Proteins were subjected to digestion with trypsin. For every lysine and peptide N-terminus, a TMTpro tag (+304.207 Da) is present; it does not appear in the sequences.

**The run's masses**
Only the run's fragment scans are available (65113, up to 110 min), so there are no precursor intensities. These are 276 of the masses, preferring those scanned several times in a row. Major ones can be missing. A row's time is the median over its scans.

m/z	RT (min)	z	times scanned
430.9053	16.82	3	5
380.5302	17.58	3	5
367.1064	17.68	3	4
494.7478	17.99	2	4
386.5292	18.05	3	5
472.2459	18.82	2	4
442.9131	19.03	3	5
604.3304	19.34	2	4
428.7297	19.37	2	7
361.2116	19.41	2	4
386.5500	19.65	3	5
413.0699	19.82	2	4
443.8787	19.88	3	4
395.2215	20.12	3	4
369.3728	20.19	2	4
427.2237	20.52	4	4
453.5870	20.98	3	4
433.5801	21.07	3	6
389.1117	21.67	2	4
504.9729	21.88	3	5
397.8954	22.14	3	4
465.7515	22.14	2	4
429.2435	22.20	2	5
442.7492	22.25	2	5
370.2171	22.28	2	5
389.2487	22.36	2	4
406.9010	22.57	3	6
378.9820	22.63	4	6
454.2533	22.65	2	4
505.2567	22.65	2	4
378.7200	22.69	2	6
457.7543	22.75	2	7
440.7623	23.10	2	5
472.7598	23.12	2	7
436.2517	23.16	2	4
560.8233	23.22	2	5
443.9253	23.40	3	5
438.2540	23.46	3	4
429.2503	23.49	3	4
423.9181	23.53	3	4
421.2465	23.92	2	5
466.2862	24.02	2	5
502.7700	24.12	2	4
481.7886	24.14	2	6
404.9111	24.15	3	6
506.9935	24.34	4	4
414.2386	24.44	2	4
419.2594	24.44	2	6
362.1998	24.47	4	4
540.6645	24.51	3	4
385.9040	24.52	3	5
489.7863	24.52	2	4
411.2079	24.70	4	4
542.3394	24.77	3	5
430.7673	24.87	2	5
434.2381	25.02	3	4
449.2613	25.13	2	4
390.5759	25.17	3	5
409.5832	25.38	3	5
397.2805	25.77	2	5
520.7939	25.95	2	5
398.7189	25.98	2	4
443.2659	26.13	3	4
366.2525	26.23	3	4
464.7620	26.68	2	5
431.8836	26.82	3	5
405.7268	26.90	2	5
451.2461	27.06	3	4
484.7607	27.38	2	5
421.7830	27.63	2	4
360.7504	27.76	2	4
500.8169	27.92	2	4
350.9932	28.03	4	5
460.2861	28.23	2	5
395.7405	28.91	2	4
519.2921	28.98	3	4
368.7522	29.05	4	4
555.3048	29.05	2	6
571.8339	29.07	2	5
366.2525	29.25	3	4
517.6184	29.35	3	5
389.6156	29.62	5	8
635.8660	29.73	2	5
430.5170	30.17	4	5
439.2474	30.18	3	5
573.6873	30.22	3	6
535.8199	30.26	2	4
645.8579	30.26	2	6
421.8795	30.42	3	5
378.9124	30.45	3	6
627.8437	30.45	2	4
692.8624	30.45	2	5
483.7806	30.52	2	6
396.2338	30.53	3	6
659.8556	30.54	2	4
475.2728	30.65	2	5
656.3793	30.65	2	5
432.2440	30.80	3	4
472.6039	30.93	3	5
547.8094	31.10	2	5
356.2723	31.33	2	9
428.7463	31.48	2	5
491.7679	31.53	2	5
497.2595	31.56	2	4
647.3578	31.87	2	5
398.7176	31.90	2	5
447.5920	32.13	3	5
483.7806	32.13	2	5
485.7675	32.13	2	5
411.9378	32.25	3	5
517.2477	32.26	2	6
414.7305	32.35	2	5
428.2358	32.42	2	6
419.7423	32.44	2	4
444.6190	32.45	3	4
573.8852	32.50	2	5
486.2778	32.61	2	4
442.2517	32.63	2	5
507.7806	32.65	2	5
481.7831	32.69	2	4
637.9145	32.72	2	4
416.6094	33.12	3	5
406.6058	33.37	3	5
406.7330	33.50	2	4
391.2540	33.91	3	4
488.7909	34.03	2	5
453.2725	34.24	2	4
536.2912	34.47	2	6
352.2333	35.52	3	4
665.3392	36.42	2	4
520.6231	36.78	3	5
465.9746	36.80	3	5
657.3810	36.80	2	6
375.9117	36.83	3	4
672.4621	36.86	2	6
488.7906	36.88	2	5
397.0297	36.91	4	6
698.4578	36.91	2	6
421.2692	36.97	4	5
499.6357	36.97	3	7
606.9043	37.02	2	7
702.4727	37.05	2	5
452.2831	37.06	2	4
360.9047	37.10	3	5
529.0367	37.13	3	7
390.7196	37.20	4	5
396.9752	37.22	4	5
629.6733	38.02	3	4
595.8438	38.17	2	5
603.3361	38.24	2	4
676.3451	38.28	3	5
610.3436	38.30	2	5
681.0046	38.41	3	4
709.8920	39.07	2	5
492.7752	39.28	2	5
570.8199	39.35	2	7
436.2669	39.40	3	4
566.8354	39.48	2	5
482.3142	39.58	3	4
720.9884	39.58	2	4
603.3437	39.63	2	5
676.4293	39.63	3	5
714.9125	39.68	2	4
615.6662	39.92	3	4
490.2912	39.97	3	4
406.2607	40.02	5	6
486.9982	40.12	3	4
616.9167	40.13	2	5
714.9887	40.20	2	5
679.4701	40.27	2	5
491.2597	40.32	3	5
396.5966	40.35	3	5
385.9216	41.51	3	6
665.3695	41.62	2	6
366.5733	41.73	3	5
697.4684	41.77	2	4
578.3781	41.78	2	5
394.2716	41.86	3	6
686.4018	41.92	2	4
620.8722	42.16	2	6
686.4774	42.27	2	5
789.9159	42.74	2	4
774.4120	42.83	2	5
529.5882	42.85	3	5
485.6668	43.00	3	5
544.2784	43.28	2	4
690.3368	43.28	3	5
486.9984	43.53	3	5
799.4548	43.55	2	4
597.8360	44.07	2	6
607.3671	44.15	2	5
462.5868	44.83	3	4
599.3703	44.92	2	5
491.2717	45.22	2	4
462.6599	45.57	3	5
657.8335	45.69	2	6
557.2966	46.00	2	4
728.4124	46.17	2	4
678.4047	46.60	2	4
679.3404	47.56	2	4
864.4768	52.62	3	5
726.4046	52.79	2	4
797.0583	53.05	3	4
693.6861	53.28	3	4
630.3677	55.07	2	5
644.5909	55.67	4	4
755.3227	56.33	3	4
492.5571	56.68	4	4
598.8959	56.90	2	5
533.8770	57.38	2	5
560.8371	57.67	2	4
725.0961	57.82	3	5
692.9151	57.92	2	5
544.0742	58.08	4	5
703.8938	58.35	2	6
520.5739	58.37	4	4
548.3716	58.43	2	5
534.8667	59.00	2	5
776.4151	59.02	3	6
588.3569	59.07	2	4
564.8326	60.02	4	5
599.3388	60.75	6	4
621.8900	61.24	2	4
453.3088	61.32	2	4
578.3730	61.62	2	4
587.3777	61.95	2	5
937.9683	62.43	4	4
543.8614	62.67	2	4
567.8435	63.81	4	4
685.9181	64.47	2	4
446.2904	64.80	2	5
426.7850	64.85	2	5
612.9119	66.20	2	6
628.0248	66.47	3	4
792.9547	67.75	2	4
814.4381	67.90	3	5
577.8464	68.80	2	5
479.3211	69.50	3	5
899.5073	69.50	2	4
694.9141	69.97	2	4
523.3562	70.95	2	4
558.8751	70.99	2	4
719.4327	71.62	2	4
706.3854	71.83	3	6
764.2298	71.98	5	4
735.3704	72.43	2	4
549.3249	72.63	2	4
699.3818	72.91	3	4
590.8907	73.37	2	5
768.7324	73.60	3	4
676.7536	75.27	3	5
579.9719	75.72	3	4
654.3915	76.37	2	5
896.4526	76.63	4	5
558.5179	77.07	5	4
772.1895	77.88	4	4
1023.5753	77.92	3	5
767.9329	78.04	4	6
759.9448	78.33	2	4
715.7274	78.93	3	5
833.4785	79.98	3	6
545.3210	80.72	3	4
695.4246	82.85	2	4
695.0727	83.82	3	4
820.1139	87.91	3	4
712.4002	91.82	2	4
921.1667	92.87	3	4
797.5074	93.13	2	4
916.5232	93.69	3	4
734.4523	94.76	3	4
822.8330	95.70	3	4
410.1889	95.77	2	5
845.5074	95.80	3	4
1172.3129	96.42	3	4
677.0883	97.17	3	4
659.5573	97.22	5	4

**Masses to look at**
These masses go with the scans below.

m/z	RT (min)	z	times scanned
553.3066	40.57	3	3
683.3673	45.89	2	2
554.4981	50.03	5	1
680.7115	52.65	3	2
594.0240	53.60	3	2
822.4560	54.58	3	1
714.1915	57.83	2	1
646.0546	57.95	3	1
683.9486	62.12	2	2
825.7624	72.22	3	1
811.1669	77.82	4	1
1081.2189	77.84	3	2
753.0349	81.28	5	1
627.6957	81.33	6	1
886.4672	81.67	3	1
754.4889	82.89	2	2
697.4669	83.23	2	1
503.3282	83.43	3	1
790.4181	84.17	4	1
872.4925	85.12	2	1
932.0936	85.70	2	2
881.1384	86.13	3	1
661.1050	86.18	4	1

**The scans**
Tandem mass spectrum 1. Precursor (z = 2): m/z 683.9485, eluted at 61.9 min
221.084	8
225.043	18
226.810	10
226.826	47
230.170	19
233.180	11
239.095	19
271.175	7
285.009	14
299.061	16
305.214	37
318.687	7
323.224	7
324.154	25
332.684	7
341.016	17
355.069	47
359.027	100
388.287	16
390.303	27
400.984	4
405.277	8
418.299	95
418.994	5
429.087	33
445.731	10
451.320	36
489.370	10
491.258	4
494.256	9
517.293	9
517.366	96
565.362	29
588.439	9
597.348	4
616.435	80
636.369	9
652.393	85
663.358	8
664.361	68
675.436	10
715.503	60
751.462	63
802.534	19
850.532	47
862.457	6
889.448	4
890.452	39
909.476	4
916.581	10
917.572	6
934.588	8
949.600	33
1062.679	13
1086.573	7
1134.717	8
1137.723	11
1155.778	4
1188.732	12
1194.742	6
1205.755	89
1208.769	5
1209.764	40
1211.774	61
Best candidate: LVVVSNK
Match confidence: 99%
Identified fragments: {"305.214": "intact tag", "390.303": "a1", "418.299": "b1", "451.320": "y1", "489.370": "a2", "517.366": "b2", "565.362": "y2", "588.439": "a3", "616.435": "b3", "652.393": "y3", "675.436": "p-NH3^2+", "715.503": "b4", "751.462": "y4", "802.534": "b5", "850.532": "y5", "916.581": "b6", "949.600": "y6"}

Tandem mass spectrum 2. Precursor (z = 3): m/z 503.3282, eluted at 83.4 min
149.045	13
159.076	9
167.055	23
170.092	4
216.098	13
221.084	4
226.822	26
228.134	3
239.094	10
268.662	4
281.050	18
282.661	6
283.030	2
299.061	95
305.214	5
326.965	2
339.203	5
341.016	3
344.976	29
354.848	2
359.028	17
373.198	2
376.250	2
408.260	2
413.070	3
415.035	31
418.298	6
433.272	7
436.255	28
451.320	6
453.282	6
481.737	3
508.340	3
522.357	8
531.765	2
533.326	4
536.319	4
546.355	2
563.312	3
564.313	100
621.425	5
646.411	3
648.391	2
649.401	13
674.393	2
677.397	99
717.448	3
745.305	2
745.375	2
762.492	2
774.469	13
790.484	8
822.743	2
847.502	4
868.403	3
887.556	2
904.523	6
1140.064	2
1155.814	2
Best candidate: DLLAGIVAK
Match confidence: 85%
Identified fragments: {"305.214": "intact tag", "451.320": "y1", "522.357": "y2", "533.326": "b2", "621.425": "y3", "646.411": "b3", "717.448": "b4", "774.469": "b5", "887.556": "b6"}

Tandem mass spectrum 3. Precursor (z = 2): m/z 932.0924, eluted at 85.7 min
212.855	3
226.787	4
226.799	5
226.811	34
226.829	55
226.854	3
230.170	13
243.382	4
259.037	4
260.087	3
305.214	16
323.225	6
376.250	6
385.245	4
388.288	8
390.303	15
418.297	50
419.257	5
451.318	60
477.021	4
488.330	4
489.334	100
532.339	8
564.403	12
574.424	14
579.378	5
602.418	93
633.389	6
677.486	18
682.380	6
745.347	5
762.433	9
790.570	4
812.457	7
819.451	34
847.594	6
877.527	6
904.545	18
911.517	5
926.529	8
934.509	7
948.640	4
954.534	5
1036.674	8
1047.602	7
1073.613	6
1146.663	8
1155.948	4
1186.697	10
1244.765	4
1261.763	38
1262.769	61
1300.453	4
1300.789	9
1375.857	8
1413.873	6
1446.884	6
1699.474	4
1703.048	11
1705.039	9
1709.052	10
Best candidate: LAIPESTGLLIK
Match confidence: 99%
Identified fragments: {"305.214": "intact tag", "385.245": "TGLL internal", "390.303": "a1", "418.297": "b1", "451.318": "y1", "489.334": "b2", "564.403": "y2", "574.424": "a3", "602.418": "b3", "677.486": "y3", "790.570": "y4", "847.594": "y5", "948.640": "y6", "1073.613": "b8", "1186.697": "b9", "1261.763": "y9"}

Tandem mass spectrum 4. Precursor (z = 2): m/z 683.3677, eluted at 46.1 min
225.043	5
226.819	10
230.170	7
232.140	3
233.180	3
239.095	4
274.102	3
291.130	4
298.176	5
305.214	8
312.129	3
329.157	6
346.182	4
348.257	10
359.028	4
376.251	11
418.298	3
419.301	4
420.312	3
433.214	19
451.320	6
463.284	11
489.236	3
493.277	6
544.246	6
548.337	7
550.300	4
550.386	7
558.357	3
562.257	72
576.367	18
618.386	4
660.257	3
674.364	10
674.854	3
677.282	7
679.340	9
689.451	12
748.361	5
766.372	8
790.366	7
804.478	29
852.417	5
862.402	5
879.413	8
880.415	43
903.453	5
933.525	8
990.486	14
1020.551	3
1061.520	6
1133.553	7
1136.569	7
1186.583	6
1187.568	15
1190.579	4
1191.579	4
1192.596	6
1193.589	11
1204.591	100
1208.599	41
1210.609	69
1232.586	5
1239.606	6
Best candidate: ASIIDESNGR
Match confidence: 99%
Identified fragments: {"232.140": "y2", "305.214": "intact tag", "329.157": "y3-NH3", "346.182": "y3", "348.257": "a1", "376.251": "b1", "433.214": "y4", "463.284": "b2", "544.246": "y5-H2O", "558.357": "b3-H2O", "562.257": "y5", "576.367": "b3", "660.257": "y6-NH3", "674.364": "p-H2O^2+", "674.854": "p-NH3^2+", "677.282": "y6", "689.451": "b4", "790.366": "y7", "804.478": "b5", "903.453": "y8", "933.525": "b6", "990.486": "y9", "1020.551": "b7"}

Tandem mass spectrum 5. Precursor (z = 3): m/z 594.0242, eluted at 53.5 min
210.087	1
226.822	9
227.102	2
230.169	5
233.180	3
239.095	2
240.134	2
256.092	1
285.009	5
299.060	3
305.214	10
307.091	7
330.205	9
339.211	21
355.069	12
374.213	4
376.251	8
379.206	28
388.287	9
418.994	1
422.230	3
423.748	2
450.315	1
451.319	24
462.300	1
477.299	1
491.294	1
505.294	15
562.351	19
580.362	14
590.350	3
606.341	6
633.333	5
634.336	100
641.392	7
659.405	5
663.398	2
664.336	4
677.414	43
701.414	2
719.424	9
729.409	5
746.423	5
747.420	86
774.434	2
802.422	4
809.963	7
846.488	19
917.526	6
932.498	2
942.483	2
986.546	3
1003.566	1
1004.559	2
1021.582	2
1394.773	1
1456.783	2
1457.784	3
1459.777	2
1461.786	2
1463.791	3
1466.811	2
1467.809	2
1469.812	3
Best candidate: EAEIVAQAGRK
Match confidence: 85%
Identified fragments: {"305.214": "intact tag", "451.319": "y1", "477.299": "a2", "505.294": "b2", "606.341": "a3", "634.336": "b3", "719.424": "a4", "729.409": "b4-H2O", "747.420": "b4", "846.488": "b5", "917.526": "b6"}

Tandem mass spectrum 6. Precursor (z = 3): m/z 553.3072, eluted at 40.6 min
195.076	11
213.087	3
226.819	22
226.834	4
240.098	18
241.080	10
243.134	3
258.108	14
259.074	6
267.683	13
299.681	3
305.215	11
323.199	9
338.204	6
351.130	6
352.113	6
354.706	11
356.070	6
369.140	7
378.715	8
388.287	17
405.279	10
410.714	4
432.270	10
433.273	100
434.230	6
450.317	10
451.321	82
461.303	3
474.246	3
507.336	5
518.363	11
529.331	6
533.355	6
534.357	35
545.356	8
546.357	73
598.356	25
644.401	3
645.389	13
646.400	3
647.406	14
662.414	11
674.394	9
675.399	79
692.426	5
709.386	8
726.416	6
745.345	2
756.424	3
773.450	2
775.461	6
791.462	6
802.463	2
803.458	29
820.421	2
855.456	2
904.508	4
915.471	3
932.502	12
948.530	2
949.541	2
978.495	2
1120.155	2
Best candidate: QLEQEQM[Oxidation]K
Match confidence: 99%
Identified fragments: {"240.098": "EQ-H2O internal", "243.134": "LE internal", "258.108": "EQ internal", "267.683": "y2-CH4SO^2+", "299.681": "y2^2+", "305.215": "intact tag", "405.279": "a1", "433.273": "b1", "451.321": "y1", "518.363": "a2", "529.331": "b2-NH3", "534.357": "y2-CH4SO", "546.357": "b2", "598.356": "y2", "647.406": "a3", "662.414": "y3-CH4SO", "675.399": "b3", "709.386": "y3-NH3", "726.416": "y3", "775.461": "a4", "791.462": "y4-CH4SO", "803.458": "b4", "855.456": "y4", "904.508": "a5", "915.471": "b5-NH3", "932.502": "b5"}

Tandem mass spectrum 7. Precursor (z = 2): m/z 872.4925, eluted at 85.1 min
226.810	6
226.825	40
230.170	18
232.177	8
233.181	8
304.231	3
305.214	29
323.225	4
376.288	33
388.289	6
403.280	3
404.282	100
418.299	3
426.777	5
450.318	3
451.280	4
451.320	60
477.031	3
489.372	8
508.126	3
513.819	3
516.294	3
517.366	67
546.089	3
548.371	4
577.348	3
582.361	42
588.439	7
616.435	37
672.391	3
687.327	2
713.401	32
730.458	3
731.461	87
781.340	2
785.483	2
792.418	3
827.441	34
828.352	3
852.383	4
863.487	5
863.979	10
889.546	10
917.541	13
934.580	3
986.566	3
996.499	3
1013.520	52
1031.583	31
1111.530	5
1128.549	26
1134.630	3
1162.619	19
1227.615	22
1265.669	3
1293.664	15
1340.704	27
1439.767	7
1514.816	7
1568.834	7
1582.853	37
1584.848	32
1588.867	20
Best candidate: VIVDWNMMK
Match confidence: 99%
Identified fragments: {"305.214": "intact tag", "376.288": "a1", "404.282": "b1", "451.320": "y1", "489.372": "a2", "517.366": "b2", "582.361": "y2", "588.439": "a3", "616.435": "b3", "713.401": "y3", "731.461": "b4", "827.441": "y4", "863.487": "p-H2O^2+", "863.979": "p-NH3^2+", "889.546": "a5", "917.541": "b5", "996.499": "y5-NH3", "1013.520": "y5", "1031.583": "b6", "1111.530": "y6-NH3", "1128.549": "y6", "1134.630": "a7", "1162.619": "b7", "1227.615": "y7", "1265.669": "a8", "1293.664": "b8", "1340.704": "y8"}

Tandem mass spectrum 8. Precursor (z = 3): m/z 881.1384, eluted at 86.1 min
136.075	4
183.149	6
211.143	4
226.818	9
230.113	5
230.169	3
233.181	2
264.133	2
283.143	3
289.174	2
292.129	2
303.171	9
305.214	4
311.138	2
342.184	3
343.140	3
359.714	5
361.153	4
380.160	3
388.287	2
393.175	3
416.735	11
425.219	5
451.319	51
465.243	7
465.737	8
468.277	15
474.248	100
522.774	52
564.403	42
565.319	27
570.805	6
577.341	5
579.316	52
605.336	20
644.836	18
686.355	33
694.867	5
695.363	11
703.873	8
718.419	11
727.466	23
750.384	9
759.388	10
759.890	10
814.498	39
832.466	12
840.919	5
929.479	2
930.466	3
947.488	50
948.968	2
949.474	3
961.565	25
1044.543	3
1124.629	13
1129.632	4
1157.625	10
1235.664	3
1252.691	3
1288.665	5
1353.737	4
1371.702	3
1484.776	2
Best candidate: YHLNDPIMTQYFSYLK
Match confidence: 99%
Identified fragments: {"136.075": "Y immonium", "183.149": "PI-CO internal", "211.143": "PI internal", "230.113": "TQ internal", "264.133": "QY-CO internal", "283.143": "YF-CO internal", "292.129": "QY internal", "303.171": "b2^2+", "305.214": "intact tag", "311.138": "YF internal", "342.184": "PIM internal", "359.714": "b3^2+", "361.153": "MTQ internal", "393.175": "TQY internal", "416.735": "b4^2+", "451.319": "y1", "465.243": "b5-H2O^2+", "465.737": "b5-NH3^2+", "468.277": "b1", "474.248": "b5^2+", "522.774": "b6^2+", "564.403": "y2", "570.805": "b7-NH3^2+", "577.341": "a2", "579.316": "b7^2+", "605.336": "b2", "644.836": "b8^2+", "686.355": "b9-H2O^2+", "695.363": "b9^2+", "718.419": "b3", "727.466": "y3", "750.384": "b10-H2O^2+", "759.388": "b10^2+", "759.890": "b10^2+ isotope", "814.498": "y4", "832.466": "b4", "840.919": "b11^2+", "929.479": "b5-H2O", "930.466": "b5-NH3", "947.488": "b5", "948.968": "b13-H2O^2+", "949.474": "b13-H2O^2+ isotope", "961.565": "y5", "1044.543": "b6", "1124.629": "y6", "1129.632": "a7", "1157.625": "b7", "1235.664": "y7-NH3", "1252.691": "y7", "1288.665": "b8", "1353.737": "y8", "1371.702": "b9-H2O", "1484.776": "y9"}

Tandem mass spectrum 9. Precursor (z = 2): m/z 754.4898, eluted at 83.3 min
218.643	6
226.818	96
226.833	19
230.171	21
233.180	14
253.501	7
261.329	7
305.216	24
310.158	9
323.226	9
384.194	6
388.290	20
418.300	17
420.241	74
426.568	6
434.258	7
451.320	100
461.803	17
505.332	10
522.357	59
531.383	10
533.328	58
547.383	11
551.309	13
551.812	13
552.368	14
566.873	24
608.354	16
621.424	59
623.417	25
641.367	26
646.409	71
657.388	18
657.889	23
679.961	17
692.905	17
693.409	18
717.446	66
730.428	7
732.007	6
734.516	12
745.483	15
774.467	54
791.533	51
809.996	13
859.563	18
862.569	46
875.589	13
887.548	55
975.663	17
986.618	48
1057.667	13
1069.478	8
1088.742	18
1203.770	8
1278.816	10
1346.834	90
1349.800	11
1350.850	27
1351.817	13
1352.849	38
Same neutral mass as scan 2, at another charge and at about the same time. Shared peaks include scan 2's b2, b3, b4, b5, b6, y1, y2 and y3.
Best candidate: DLLAGIVAK
Match confidence: 99%
Identified fragments: {"305.216": "intact tag", "420.241": "b1", "451.320": "y1", "505.332": "a2", "522.357": "y2", "533.328": "b2", "621.424": "y3", "646.409": "b3", "717.446": "b4", "734.516": "y4", "745.483": "p-H2O^2+", "774.467": "b5", "791.533": "y5", "859.563": "a6", "862.569": "y6", "887.548": "b6", "975.663": "y7", "986.618": "b7", "1057.667": "b8", "1088.742": "y8"}

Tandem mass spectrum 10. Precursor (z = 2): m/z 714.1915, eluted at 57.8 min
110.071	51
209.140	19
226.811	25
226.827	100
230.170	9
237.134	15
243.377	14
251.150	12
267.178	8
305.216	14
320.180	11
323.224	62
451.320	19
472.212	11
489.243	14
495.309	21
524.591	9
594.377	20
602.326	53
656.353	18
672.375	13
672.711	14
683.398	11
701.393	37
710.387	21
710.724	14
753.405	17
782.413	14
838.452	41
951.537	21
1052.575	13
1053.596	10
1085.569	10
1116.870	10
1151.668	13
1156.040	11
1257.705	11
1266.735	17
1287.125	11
Best candidate: unidentified

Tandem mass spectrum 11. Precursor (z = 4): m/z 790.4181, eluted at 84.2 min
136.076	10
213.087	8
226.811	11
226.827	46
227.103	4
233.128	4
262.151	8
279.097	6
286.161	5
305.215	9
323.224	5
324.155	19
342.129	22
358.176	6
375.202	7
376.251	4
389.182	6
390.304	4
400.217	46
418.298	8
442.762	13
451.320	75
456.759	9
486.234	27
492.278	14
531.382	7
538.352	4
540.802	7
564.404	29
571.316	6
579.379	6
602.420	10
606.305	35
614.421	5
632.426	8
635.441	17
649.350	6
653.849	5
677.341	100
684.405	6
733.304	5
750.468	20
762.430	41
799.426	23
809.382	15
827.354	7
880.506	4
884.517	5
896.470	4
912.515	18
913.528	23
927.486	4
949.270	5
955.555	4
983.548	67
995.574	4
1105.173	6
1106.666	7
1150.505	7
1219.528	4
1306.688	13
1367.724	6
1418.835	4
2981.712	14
Best candidate: HELDIAPPEPPYQPDEIYDALK
Match confidence: 99%
Identified fragments: {"136.076": "Y immonium", "213.087": "PD internal", "227.103": "PE internal", "279.097": "YD internal", "286.161": "b2^2+", "305.215": "intact tag", "324.155": "PPE internal", "342.129": "PDE internal", "358.176": "PPY internal", "389.182": "PYQ internal", "400.217": "b4^2+", "451.320": "y1", "456.759": "b5^2+", "486.234": "PPYQ internal", "492.278": "b6^2+", "540.802": "b7^2+", "564.404": "y2", "571.316": "b2", "635.441": "y3", "653.849": "b9^2+", "684.405": "b3", "733.304": "PDEIYD internal", "750.468": "y4", "799.426": "b4", "884.517": "a5", "896.470": "b13^2+", "912.515": "b5", "913.528": "y5", "955.555": "a6", "983.548": "b6", "1306.688": "b9"}

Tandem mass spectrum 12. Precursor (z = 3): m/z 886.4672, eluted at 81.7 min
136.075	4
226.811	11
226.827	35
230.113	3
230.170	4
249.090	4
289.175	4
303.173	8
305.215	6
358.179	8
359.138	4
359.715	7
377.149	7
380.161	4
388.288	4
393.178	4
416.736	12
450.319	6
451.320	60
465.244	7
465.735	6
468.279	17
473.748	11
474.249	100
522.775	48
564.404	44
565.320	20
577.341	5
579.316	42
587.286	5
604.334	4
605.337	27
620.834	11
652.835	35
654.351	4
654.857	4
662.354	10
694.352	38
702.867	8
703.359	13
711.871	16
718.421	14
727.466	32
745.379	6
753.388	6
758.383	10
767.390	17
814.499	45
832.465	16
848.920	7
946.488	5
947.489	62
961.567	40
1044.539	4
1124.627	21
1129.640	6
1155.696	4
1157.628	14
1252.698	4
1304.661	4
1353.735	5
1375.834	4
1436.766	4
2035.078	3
Compared with scan 8, the neutral mass is about 15.99 Da heavier. The peaks in common include that scan's y1, y2, y3, y4, y5, y6, y7 and y8. Moved by the same mass, divided by the ion's charge: that scan's b8 to 1304.661, b8^2+ to 652.835, b9^2+ to 703.359, b10^2+ to 767.390, b11^2+ to 848.920.
Best candidate: YHLNDPIM[Oxidation]TQYFSYLK
Match confidence: 99%
Identified fragments: {"136.075": "Y immonium", "230.113": "TQ internal", "249.090": "M[Oxidation]T internal", "303.173": "b2^2+", "305.215": "intact tag", "358.179": "PIM[Oxidation] internal", "359.138": "M[Oxidation]TQ-H2O internal", "359.715": "b3^2+", "377.149": "M[Oxidation]TQ internal", "393.178": "TQY internal", "416.736": "b4^2+", "451.320": "y1", "465.244": "b5-H2O^2+", "465.735": "b5-NH3^2+", "468.279": "b1", "474.249": "b5^2+", "522.775": "b6^2+", "564.404": "y2", "577.341": "a2", "579.316": "b7^2+", "587.286": "PIM[Oxidation]TQ internal", "605.337": "b2", "652.835": "b8^2+", "694.352": "b9-H2O^2+", "703.359": "b9^2+", "718.421": "b3", "727.466": "y3", "758.383": "b10-H2O^2+", "767.390": "b10^2+", "814.499": "y4", "832.465": "b4", "848.920": "b11^2+", "947.489": "b5", "961.567": "y5", "1044.539": "b6", "1124.627": "y6", "1129.640": "a7", "1157.628": "b7", "1252.698": "y7", "1304.661": "b8", "1353.735": "y8", "1436.766": "y9-CH4SO"}

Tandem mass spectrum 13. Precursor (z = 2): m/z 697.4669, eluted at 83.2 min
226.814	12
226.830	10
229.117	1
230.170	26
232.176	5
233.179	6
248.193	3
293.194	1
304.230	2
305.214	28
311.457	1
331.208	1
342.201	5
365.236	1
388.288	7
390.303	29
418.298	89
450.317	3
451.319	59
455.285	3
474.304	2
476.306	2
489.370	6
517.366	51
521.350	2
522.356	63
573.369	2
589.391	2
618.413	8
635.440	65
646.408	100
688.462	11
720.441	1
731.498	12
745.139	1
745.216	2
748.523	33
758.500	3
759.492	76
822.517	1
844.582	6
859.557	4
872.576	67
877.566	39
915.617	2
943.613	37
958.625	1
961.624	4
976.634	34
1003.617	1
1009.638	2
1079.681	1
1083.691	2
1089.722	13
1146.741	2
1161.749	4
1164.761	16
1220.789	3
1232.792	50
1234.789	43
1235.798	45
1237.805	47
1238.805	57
Best candidate: LVEILAK
Match confidence: 95%
Identified fragments: {"229.117": "VE internal", "305.214": "intact tag", "342.201": "VEI internal", "390.303": "a1", "418.298": "b1", "451.319": "y1", "455.285": "VEIL internal", "489.370": "a2", "517.366": "b2", "522.356": "y2", "618.413": "a3", "635.440": "y3", "646.408": "b3", "688.462": "p-H2O^2+", "731.498": "y4-NH3", "748.523": "y4", "759.492": "b4", "844.582": "a5", "859.557": "y5-H2O", "872.576": "b5", "877.566": "y5", "915.617": "a6", "943.613": "b6", "958.625": "y6-H2O", "976.634": "y6"}

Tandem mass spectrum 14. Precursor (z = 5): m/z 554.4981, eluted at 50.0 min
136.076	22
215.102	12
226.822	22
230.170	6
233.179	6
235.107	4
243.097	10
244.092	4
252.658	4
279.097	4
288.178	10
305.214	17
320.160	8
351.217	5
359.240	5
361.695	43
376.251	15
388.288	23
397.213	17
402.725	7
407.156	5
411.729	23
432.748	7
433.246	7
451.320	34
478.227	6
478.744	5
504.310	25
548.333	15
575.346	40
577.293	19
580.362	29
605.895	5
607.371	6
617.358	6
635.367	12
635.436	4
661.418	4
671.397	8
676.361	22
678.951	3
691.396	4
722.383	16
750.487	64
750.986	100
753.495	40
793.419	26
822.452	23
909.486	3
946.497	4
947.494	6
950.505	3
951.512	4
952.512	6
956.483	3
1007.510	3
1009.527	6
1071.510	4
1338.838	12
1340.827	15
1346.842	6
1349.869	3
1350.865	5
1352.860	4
Best candidate: AQAM[Oxidation]AYDQIDKSP[Oxidation]EEK
Match confidence: 75%
Identified fragments: {"136.076": "Y immonium", "305.214": "intact tag", "376.251": "b1", "402.725": "y4-H2O^2+", "407.156": "YDQ internal", "411.729": "y4^2+", "451.320": "y1", "504.310": "b2", "575.346": "b3", "580.362": "y2", "617.358": "DKS-H2O internal", "635.367": "DKS internal", "661.418": "IDK internal", "671.397": "y6^2+", "691.396": "y3-H2O", "722.383": "b4", "793.419": "b5", "822.452": "y4", "909.486": "y5", "956.483": "b6", "1007.510": "b7-CH4SO", "1071.510": "b7"}

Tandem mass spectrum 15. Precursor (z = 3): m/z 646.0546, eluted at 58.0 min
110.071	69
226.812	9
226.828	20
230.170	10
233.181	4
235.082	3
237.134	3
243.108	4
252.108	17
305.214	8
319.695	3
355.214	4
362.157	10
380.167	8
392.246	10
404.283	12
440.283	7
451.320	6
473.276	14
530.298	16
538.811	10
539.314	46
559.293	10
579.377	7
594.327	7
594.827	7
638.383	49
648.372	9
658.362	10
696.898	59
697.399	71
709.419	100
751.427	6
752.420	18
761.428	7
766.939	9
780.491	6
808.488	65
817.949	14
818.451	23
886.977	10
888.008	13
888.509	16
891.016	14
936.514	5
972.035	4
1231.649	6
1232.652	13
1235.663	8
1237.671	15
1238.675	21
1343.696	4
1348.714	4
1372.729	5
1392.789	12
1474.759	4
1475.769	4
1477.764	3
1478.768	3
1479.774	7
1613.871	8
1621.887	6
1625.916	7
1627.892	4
Best candidate: VYAAQSTHLPLK
Match confidence: 35%
Identified fragments: {"110.071": "H immonium", "305.214": "intact tag", "404.283": "b1", "451.320": "y1", "638.383": "b3", "709.419": "b4", "766.939": "y11^2+"}

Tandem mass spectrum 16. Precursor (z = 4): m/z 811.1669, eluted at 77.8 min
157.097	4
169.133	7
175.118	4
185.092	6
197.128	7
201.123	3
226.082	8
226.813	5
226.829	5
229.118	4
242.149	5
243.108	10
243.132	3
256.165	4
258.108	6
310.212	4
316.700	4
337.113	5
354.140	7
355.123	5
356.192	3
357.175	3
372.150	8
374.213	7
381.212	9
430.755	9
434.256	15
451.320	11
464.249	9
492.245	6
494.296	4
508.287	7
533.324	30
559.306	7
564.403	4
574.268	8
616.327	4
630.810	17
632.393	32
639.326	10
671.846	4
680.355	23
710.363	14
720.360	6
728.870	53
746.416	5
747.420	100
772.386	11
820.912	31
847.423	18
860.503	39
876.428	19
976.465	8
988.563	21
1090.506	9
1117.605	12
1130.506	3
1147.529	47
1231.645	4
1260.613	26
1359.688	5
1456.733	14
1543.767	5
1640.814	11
Best candidate: EVVDLQENQIEPSPVLGNEHAMSFVR
Match confidence: 99%
Identified fragments: {"157.097": "PS-CO internal", "169.133": "PV-CO internal", "175.118": "y1", "185.092": "PS internal", "197.128": "PV internal", "201.123": "DL-CO internal", "229.118": "DL internal", "242.149": "LQ internal", "243.108": "NQ internal", "243.132": "IE internal", "258.108": "QE internal", "310.212": "PVL internal", "354.140": "QEN-H2O internal", "356.192": "NQI internal", "357.175": "DLQ internal", "372.150": "QEN internal", "381.212": "PSPV internal", "434.256": "b1", "494.296": "PSPVL internal", "508.287": "y4", "533.324": "b2", "574.268": "y10^2+", "630.810": "y11^2+", "632.393": "b3", "639.326": "y5", "710.363": "y6", "720.360": "y13-NH3^2+", "728.870": "y13^2+", "747.420": "b4", "772.386": "y14^2+", "820.912": "y15^2+", "847.423": "y7", "860.503": "b5", "876.428": "y16-H2O^2+", "976.465": "y8", "988.563": "b6", "1090.506": "y9", "1117.605": "b7", "1130.506": "y10-NH3", "1147.529": "y10", "1231.645": "b8", "1260.613": "y11", "1456.733": "y13", "1543.767": "y14", "1640.814": "y15"}

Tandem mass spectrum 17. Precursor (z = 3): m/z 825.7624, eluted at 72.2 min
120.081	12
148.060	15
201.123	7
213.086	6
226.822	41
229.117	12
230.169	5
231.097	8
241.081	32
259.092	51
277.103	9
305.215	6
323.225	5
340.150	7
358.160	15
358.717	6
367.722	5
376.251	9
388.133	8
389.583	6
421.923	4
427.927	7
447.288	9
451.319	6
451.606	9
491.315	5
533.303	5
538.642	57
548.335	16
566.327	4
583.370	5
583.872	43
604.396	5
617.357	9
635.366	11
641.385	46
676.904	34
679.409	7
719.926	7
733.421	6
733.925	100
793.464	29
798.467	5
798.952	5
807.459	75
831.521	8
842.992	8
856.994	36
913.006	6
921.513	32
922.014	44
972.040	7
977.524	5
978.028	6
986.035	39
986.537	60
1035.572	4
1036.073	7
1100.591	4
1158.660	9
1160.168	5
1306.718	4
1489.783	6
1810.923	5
Best candidate: AATSVKDANFVEEVEEE
Match confidence: 99%
Identified fragments: {"120.081": "F immonium", "148.060": "y1", "201.123": "VE-CO internal", "229.117": "VE internal", "259.092": "y2-H2O", "277.103": "y2", "305.215": "intact tag", "340.150": "VEE-H2O internal", "358.160": "VEE internal", "376.251": "b1", "388.133": "y3-H2O", "447.288": "b2", "548.335": "b3", "583.872": "b6^2+", "617.357": "b4-H2O", "635.366": "b4", "641.385": "b7^2+", "676.904": "b8^2+", "733.925": "b9^2+", "798.952": "b10-NH3^2+", "807.459": "b10^2+", "856.994": "b11^2+", "913.006": "b12-NH3^2+", "921.513": "b12^2+", "922.014": "b12^2+ isotope", "977.524": "b13-NH3^2+", "978.028": "b13-NH3^2+ isotope", "986.035": "b13^2+", "986.537": "b13^2+ isotope", "1035.572": "b14^2+", "1036.073": "b14^2+ isotope"}

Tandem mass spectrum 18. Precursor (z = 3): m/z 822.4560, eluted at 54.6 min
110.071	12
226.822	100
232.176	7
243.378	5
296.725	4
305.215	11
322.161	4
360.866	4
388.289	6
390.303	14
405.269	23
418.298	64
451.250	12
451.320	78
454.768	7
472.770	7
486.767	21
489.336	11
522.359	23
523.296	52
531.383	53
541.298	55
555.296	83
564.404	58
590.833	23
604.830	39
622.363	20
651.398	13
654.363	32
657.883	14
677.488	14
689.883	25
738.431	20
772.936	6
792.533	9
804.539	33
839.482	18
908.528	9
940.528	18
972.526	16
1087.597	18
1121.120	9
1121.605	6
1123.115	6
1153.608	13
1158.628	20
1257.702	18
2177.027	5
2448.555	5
Best candidate: LAHAM[Oxidation]GAHVVAFTTSEAK
Match confidence: 99%
Identified fragments: {"110.071": "H immonium", "305.215": "intact tag", "390.303": "a1", "418.298": "b1", "451.250": "b6^2+", "451.320": "y1", "486.767": "b7^2+", "489.336": "b2", "522.359": "y2", "555.296": "b8^2+", "604.830": "b9^2+", "651.398": "y3", "654.363": "b10^2+", "689.883": "b11^2+", "738.431": "y4", "839.482": "y5", "908.528": "b7-CH4SO", "940.528": "y6", "972.526": "b7", "1087.597": "y7", "1158.628": "y8", "1257.702": "y9"}

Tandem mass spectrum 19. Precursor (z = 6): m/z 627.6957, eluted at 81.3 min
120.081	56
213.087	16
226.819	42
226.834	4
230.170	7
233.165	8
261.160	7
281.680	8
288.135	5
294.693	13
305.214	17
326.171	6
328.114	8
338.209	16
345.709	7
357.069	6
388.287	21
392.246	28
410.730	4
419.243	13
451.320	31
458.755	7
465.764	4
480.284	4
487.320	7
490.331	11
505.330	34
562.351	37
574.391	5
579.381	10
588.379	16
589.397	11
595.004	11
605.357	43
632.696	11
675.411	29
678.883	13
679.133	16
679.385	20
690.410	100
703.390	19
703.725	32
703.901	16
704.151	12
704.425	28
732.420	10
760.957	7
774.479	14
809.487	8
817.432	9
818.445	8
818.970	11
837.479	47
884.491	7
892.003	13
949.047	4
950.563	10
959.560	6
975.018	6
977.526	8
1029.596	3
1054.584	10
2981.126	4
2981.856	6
Best candidate: SIGQFLVGKDPDIFDEKGQVSHK
Match confidence: 99%
Identified fragments: {"120.081": "F immonium", "213.087": "DP internal", "233.165": "FL-CO internal", "261.160": "FL internal", "294.693": "y2^2+", "305.214": "intact tag", "326.171": "PDI internal", "328.114": "DPD internal", "338.209": "y3^2+", "392.246": "b1", "451.320": "y1", "480.284": "y6^2+", "487.320": "b2-H2O", "490.331": "GK internal", "505.330": "b2", "562.351": "b3", "588.379": "y2", "589.397": "VGK internal", "595.004": "y10^3+", "605.357": "GKD internal", "632.696": "y11^3+", "675.411": "y3", "690.410": "b4", "703.390": "y13^3+", "703.725": "y13^3+ isotope", "704.425": "VGKD internal", "760.957": "y8^2+", "774.479": "y4", "809.487": "a5", "837.479": "b5", "892.003": "y10^2+", "950.563": "b6", "959.560": "y6", "1054.584": "y13^2+"}

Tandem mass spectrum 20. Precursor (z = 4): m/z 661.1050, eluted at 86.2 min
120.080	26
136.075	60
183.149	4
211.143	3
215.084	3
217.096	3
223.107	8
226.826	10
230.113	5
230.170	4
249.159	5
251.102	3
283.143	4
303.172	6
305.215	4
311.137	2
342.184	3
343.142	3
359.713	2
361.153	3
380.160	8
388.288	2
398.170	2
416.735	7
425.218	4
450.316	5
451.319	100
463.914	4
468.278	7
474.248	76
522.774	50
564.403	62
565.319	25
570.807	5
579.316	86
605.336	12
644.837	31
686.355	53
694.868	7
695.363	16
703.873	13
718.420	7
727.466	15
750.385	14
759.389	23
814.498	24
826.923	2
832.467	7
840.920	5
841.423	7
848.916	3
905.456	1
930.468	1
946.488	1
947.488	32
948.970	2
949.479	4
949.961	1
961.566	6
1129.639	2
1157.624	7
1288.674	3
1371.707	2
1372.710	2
The same neutral mass as scan 8, at another charge and at about the same time. The peaks in common include scan 8's b9^2+, b10^2+, b11^2+, y1, y2, y3, y4 and y5.
Best candidate: YHLNDPIMTQYFSYLK
Match confidence: 99%
Identified fragments: {"120.080": "F immonium", "136.075": "Y immonium", "183.149": "PI-CO internal", "211.143": "PI internal", "223.107": "SY-CO internal", "230.113": "TQ internal", "251.102": "SY internal", "283.143": "YF-CO internal", "303.172": "b2^2+", "305.215": "intact tag", "311.137": "YF internal", "342.184": "PIM internal", "343.142": "MTQ-H2O internal", "359.713": "b3^2+", "361.153": "MTQ internal", "380.160": "YFS-H2O internal", "398.170": "YFS internal", "416.735": "b4^2+", "451.319": "y1", "468.278": "b1", "474.248": "b5^2+", "522.774": "b6^2+", "564.403": "y2", "570.807": "b7-NH3^2+", "579.316": "b7^2+", "605.336": "b2", "644.837": "b8^2+", "686.355": "b9-H2O^2+", "695.363": "b9^2+", "718.420": "b3", "727.466": "y3", "750.385": "b10-H2O^2+", "759.389": "b10^2+", "814.498": "y4", "832.467": "b4", "840.920": "b11^2+", "841.423": "b11^2+ isotope", "905.456": "b12-H2O^2+", "930.468": "b5-NH3", "947.488": "b5", "948.970": "b13-H2O^2+", "949.479": "b13-H2O^2+ isotope", "961.566": "y5", "1157.624": "b7", "1288.674": "b8", "1371.707": "b9-H2O", "1372.710": "b9-H2O isotope"}

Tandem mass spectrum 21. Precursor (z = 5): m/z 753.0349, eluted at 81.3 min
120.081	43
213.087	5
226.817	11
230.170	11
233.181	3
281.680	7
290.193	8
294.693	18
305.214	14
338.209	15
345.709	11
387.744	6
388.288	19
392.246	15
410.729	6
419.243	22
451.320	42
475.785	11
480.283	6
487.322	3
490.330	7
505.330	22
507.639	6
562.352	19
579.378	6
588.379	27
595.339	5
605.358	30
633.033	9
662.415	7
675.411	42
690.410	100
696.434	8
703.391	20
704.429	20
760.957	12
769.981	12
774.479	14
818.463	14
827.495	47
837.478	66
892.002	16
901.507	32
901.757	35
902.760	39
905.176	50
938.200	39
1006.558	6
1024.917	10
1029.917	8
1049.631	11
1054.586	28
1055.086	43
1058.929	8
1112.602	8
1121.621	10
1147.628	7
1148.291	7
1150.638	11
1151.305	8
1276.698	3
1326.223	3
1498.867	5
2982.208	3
Same neutral mass as scan 19, in a different charge state and at about the same time. Recurring here: scan 19's y3, y3^2+, y4, y6^2+, y8^2+, y10^2+, y13^2+ and y13^3+.
Best candidate: SIGQFLVGKDPDIFDEKGQVSHK
Match confidence: 99%
Identified fragments: {"120.081": "F immonium", "213.087": "DP internal", "294.693": "y2^2+", "305.214": "intact tag", "338.209": "y3^2+", "387.744": "y4^2+", "392.246": "b1", "451.320": "y1", "480.283": "y6^2+", "487.322": "b2-H2O", "490.330": "GK internal", "505.330": "b2", "507.639": "y8^3+", "562.352": "b3", "588.379": "y2", "605.358": "GKD internal", "662.415": "a4", "675.411": "y3", "690.410": "b4", "696.434": "y7^2+", "703.391": "y13^3+", "704.429": "VGKD internal", "760.957": "y8^2+", "769.981": "b9^2+", "774.479": "y4", "818.463": "y9^2+", "827.495": "b10^2+", "837.478": "b5", "892.002": "y10^2+", "1049.631": "b7", "1054.586": "y13^2+", "1055.086": "y13^2+ isotope", "1112.602": "b15-NH3^2+"}

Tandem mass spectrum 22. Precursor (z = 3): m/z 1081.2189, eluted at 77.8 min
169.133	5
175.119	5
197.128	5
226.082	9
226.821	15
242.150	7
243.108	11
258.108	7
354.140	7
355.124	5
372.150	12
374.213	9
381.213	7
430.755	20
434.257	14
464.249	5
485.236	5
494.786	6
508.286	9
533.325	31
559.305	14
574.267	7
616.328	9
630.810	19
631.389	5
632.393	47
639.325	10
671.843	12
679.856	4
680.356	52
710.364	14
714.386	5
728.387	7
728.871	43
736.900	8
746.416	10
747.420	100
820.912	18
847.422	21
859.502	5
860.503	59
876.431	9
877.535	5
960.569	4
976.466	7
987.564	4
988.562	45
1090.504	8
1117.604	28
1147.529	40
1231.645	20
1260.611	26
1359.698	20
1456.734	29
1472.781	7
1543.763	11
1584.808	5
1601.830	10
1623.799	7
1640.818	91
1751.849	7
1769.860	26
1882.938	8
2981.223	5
Same neutral mass as scan 16, in a different charge state and at about the same time. The peaks in common include scan 16's y10^2+, y11, y11^2+, y13, y13^2+, y14, y15 and y15^2+.
Best candidate: EVVDLQENQIEPSPVLGNEHAMSFVR
Match confidence: 99%
Identified fragments: {"169.133": "PV-CO internal", "175.119": "y1", "197.128": "PV internal", "242.150": "LQ internal", "243.108": "NQ internal", "258.108": "QE internal", "354.140": "QEN-H2O internal", "372.150": "QEN internal", "381.213": "PSPV internal", "434.257": "b1", "485.236": "LQEN internal", "508.286": "y4", "533.325": "b2", "574.267": "y10^2+", "630.810": "y11^2+", "632.393": "b3", "639.325": "y5", "710.364": "y6", "728.871": "y13^2+", "747.420": "b4", "820.912": "y15^2+", "847.422": "y7", "860.503": "b5", "876.431": "y16-H2O^2+", "960.569": "a6", "976.466": "y8", "988.562": "b6", "1090.504": "y9", "1117.604": "b7", "1147.529": "y10", "1231.645": "b8", "1260.611": "y11", "1359.698": "b9", "1456.734": "y13", "1472.781": "b10", "1543.763": "y14", "1584.808": "b11-NH3", "1601.830": "b11", "1623.799": "y15-NH3", "1640.818": "y15", "1751.849": "y16-H2O", "1769.860": "y16"}

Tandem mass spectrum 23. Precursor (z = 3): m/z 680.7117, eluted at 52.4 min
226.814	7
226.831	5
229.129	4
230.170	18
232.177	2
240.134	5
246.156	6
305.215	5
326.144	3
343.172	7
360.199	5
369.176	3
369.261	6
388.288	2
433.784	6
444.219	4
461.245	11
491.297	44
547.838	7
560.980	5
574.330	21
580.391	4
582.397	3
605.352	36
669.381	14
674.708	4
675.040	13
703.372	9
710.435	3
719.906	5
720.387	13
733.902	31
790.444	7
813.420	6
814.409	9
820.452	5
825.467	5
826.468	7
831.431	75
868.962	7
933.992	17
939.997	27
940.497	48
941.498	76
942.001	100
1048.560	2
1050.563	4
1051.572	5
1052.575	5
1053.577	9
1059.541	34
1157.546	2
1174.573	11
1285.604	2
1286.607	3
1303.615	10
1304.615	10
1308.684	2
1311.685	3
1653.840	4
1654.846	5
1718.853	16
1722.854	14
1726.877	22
Best candidate: KEDIDQEITNAR
Match confidence: 99%
Identified fragments: {"229.129": "y2-NH3", "246.156": "y2", "305.215": "intact tag", "343.172": "y3-NH3", "360.199": "y3", "369.261": "b1^2+", "433.784": "b2^2+", "444.219": "y4-NH3", "461.245": "y4", "491.297": "b3^2+", "547.838": "b4^2+", "574.330": "y5", "605.352": "b5^2+", "669.381": "b6^2+", "674.708": "p-H2O^3+", "675.040": "p-NH3^3+", "703.372": "y6", "733.902": "b7^2+", "790.444": "b8^2+", "813.420": "y7-H2O", "814.409": "y7-NH3", "831.431": "y7", "1059.541": "y9", "1157.546": "y10-NH3", "1174.573": "y10", "1285.604": "y11-H2O", "1286.607": "y11-H2O isotope", "1303.615": "y11", "1304.615": "y11 isotope"}

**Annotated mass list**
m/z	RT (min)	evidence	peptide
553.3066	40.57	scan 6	QLEQEQM[Oxidation]K
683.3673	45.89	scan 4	ASIIDESNGR
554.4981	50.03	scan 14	AQAM[Oxidation]AYDQIDKSP[Oxidation]EEK (uncertain)
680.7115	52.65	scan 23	KEDIDQEITNAR
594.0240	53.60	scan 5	EAEIVAQAGRK
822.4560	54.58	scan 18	LAHAM[Oxidation]GAHVVAFTTSEAK
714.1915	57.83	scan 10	not assigned
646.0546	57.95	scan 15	VYAAQSTHLPLK (only a guess)
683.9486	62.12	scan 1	LVVVSNK
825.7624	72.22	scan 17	AATSVKDANFVEEVEEE
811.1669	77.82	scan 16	EVVDLQENQIEPSPVLGNEHAMSFVR
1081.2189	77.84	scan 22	EVVDLQENQIEPSPVLGNEHAMSFVR
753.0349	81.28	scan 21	SIGQFLVGKDPDIFDEKGQVSHK
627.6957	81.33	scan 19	SIGQFLVGKDPDIFDEKGQVSHK
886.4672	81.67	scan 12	YHLNDPIM[Oxidation]TQYFSYLK
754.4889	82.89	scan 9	DLLAGIVAK
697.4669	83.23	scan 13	LVEILAK
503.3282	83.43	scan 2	DLLAGIVAK
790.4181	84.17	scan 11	HELDIAPPEPPYQPDEIYDALK
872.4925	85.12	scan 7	VIVDWNMMK
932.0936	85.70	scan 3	LAIPESTGLLIK
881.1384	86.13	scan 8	YHLNDPIMTQYFSYLK
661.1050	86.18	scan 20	YHLNDPIMTQYFSYLK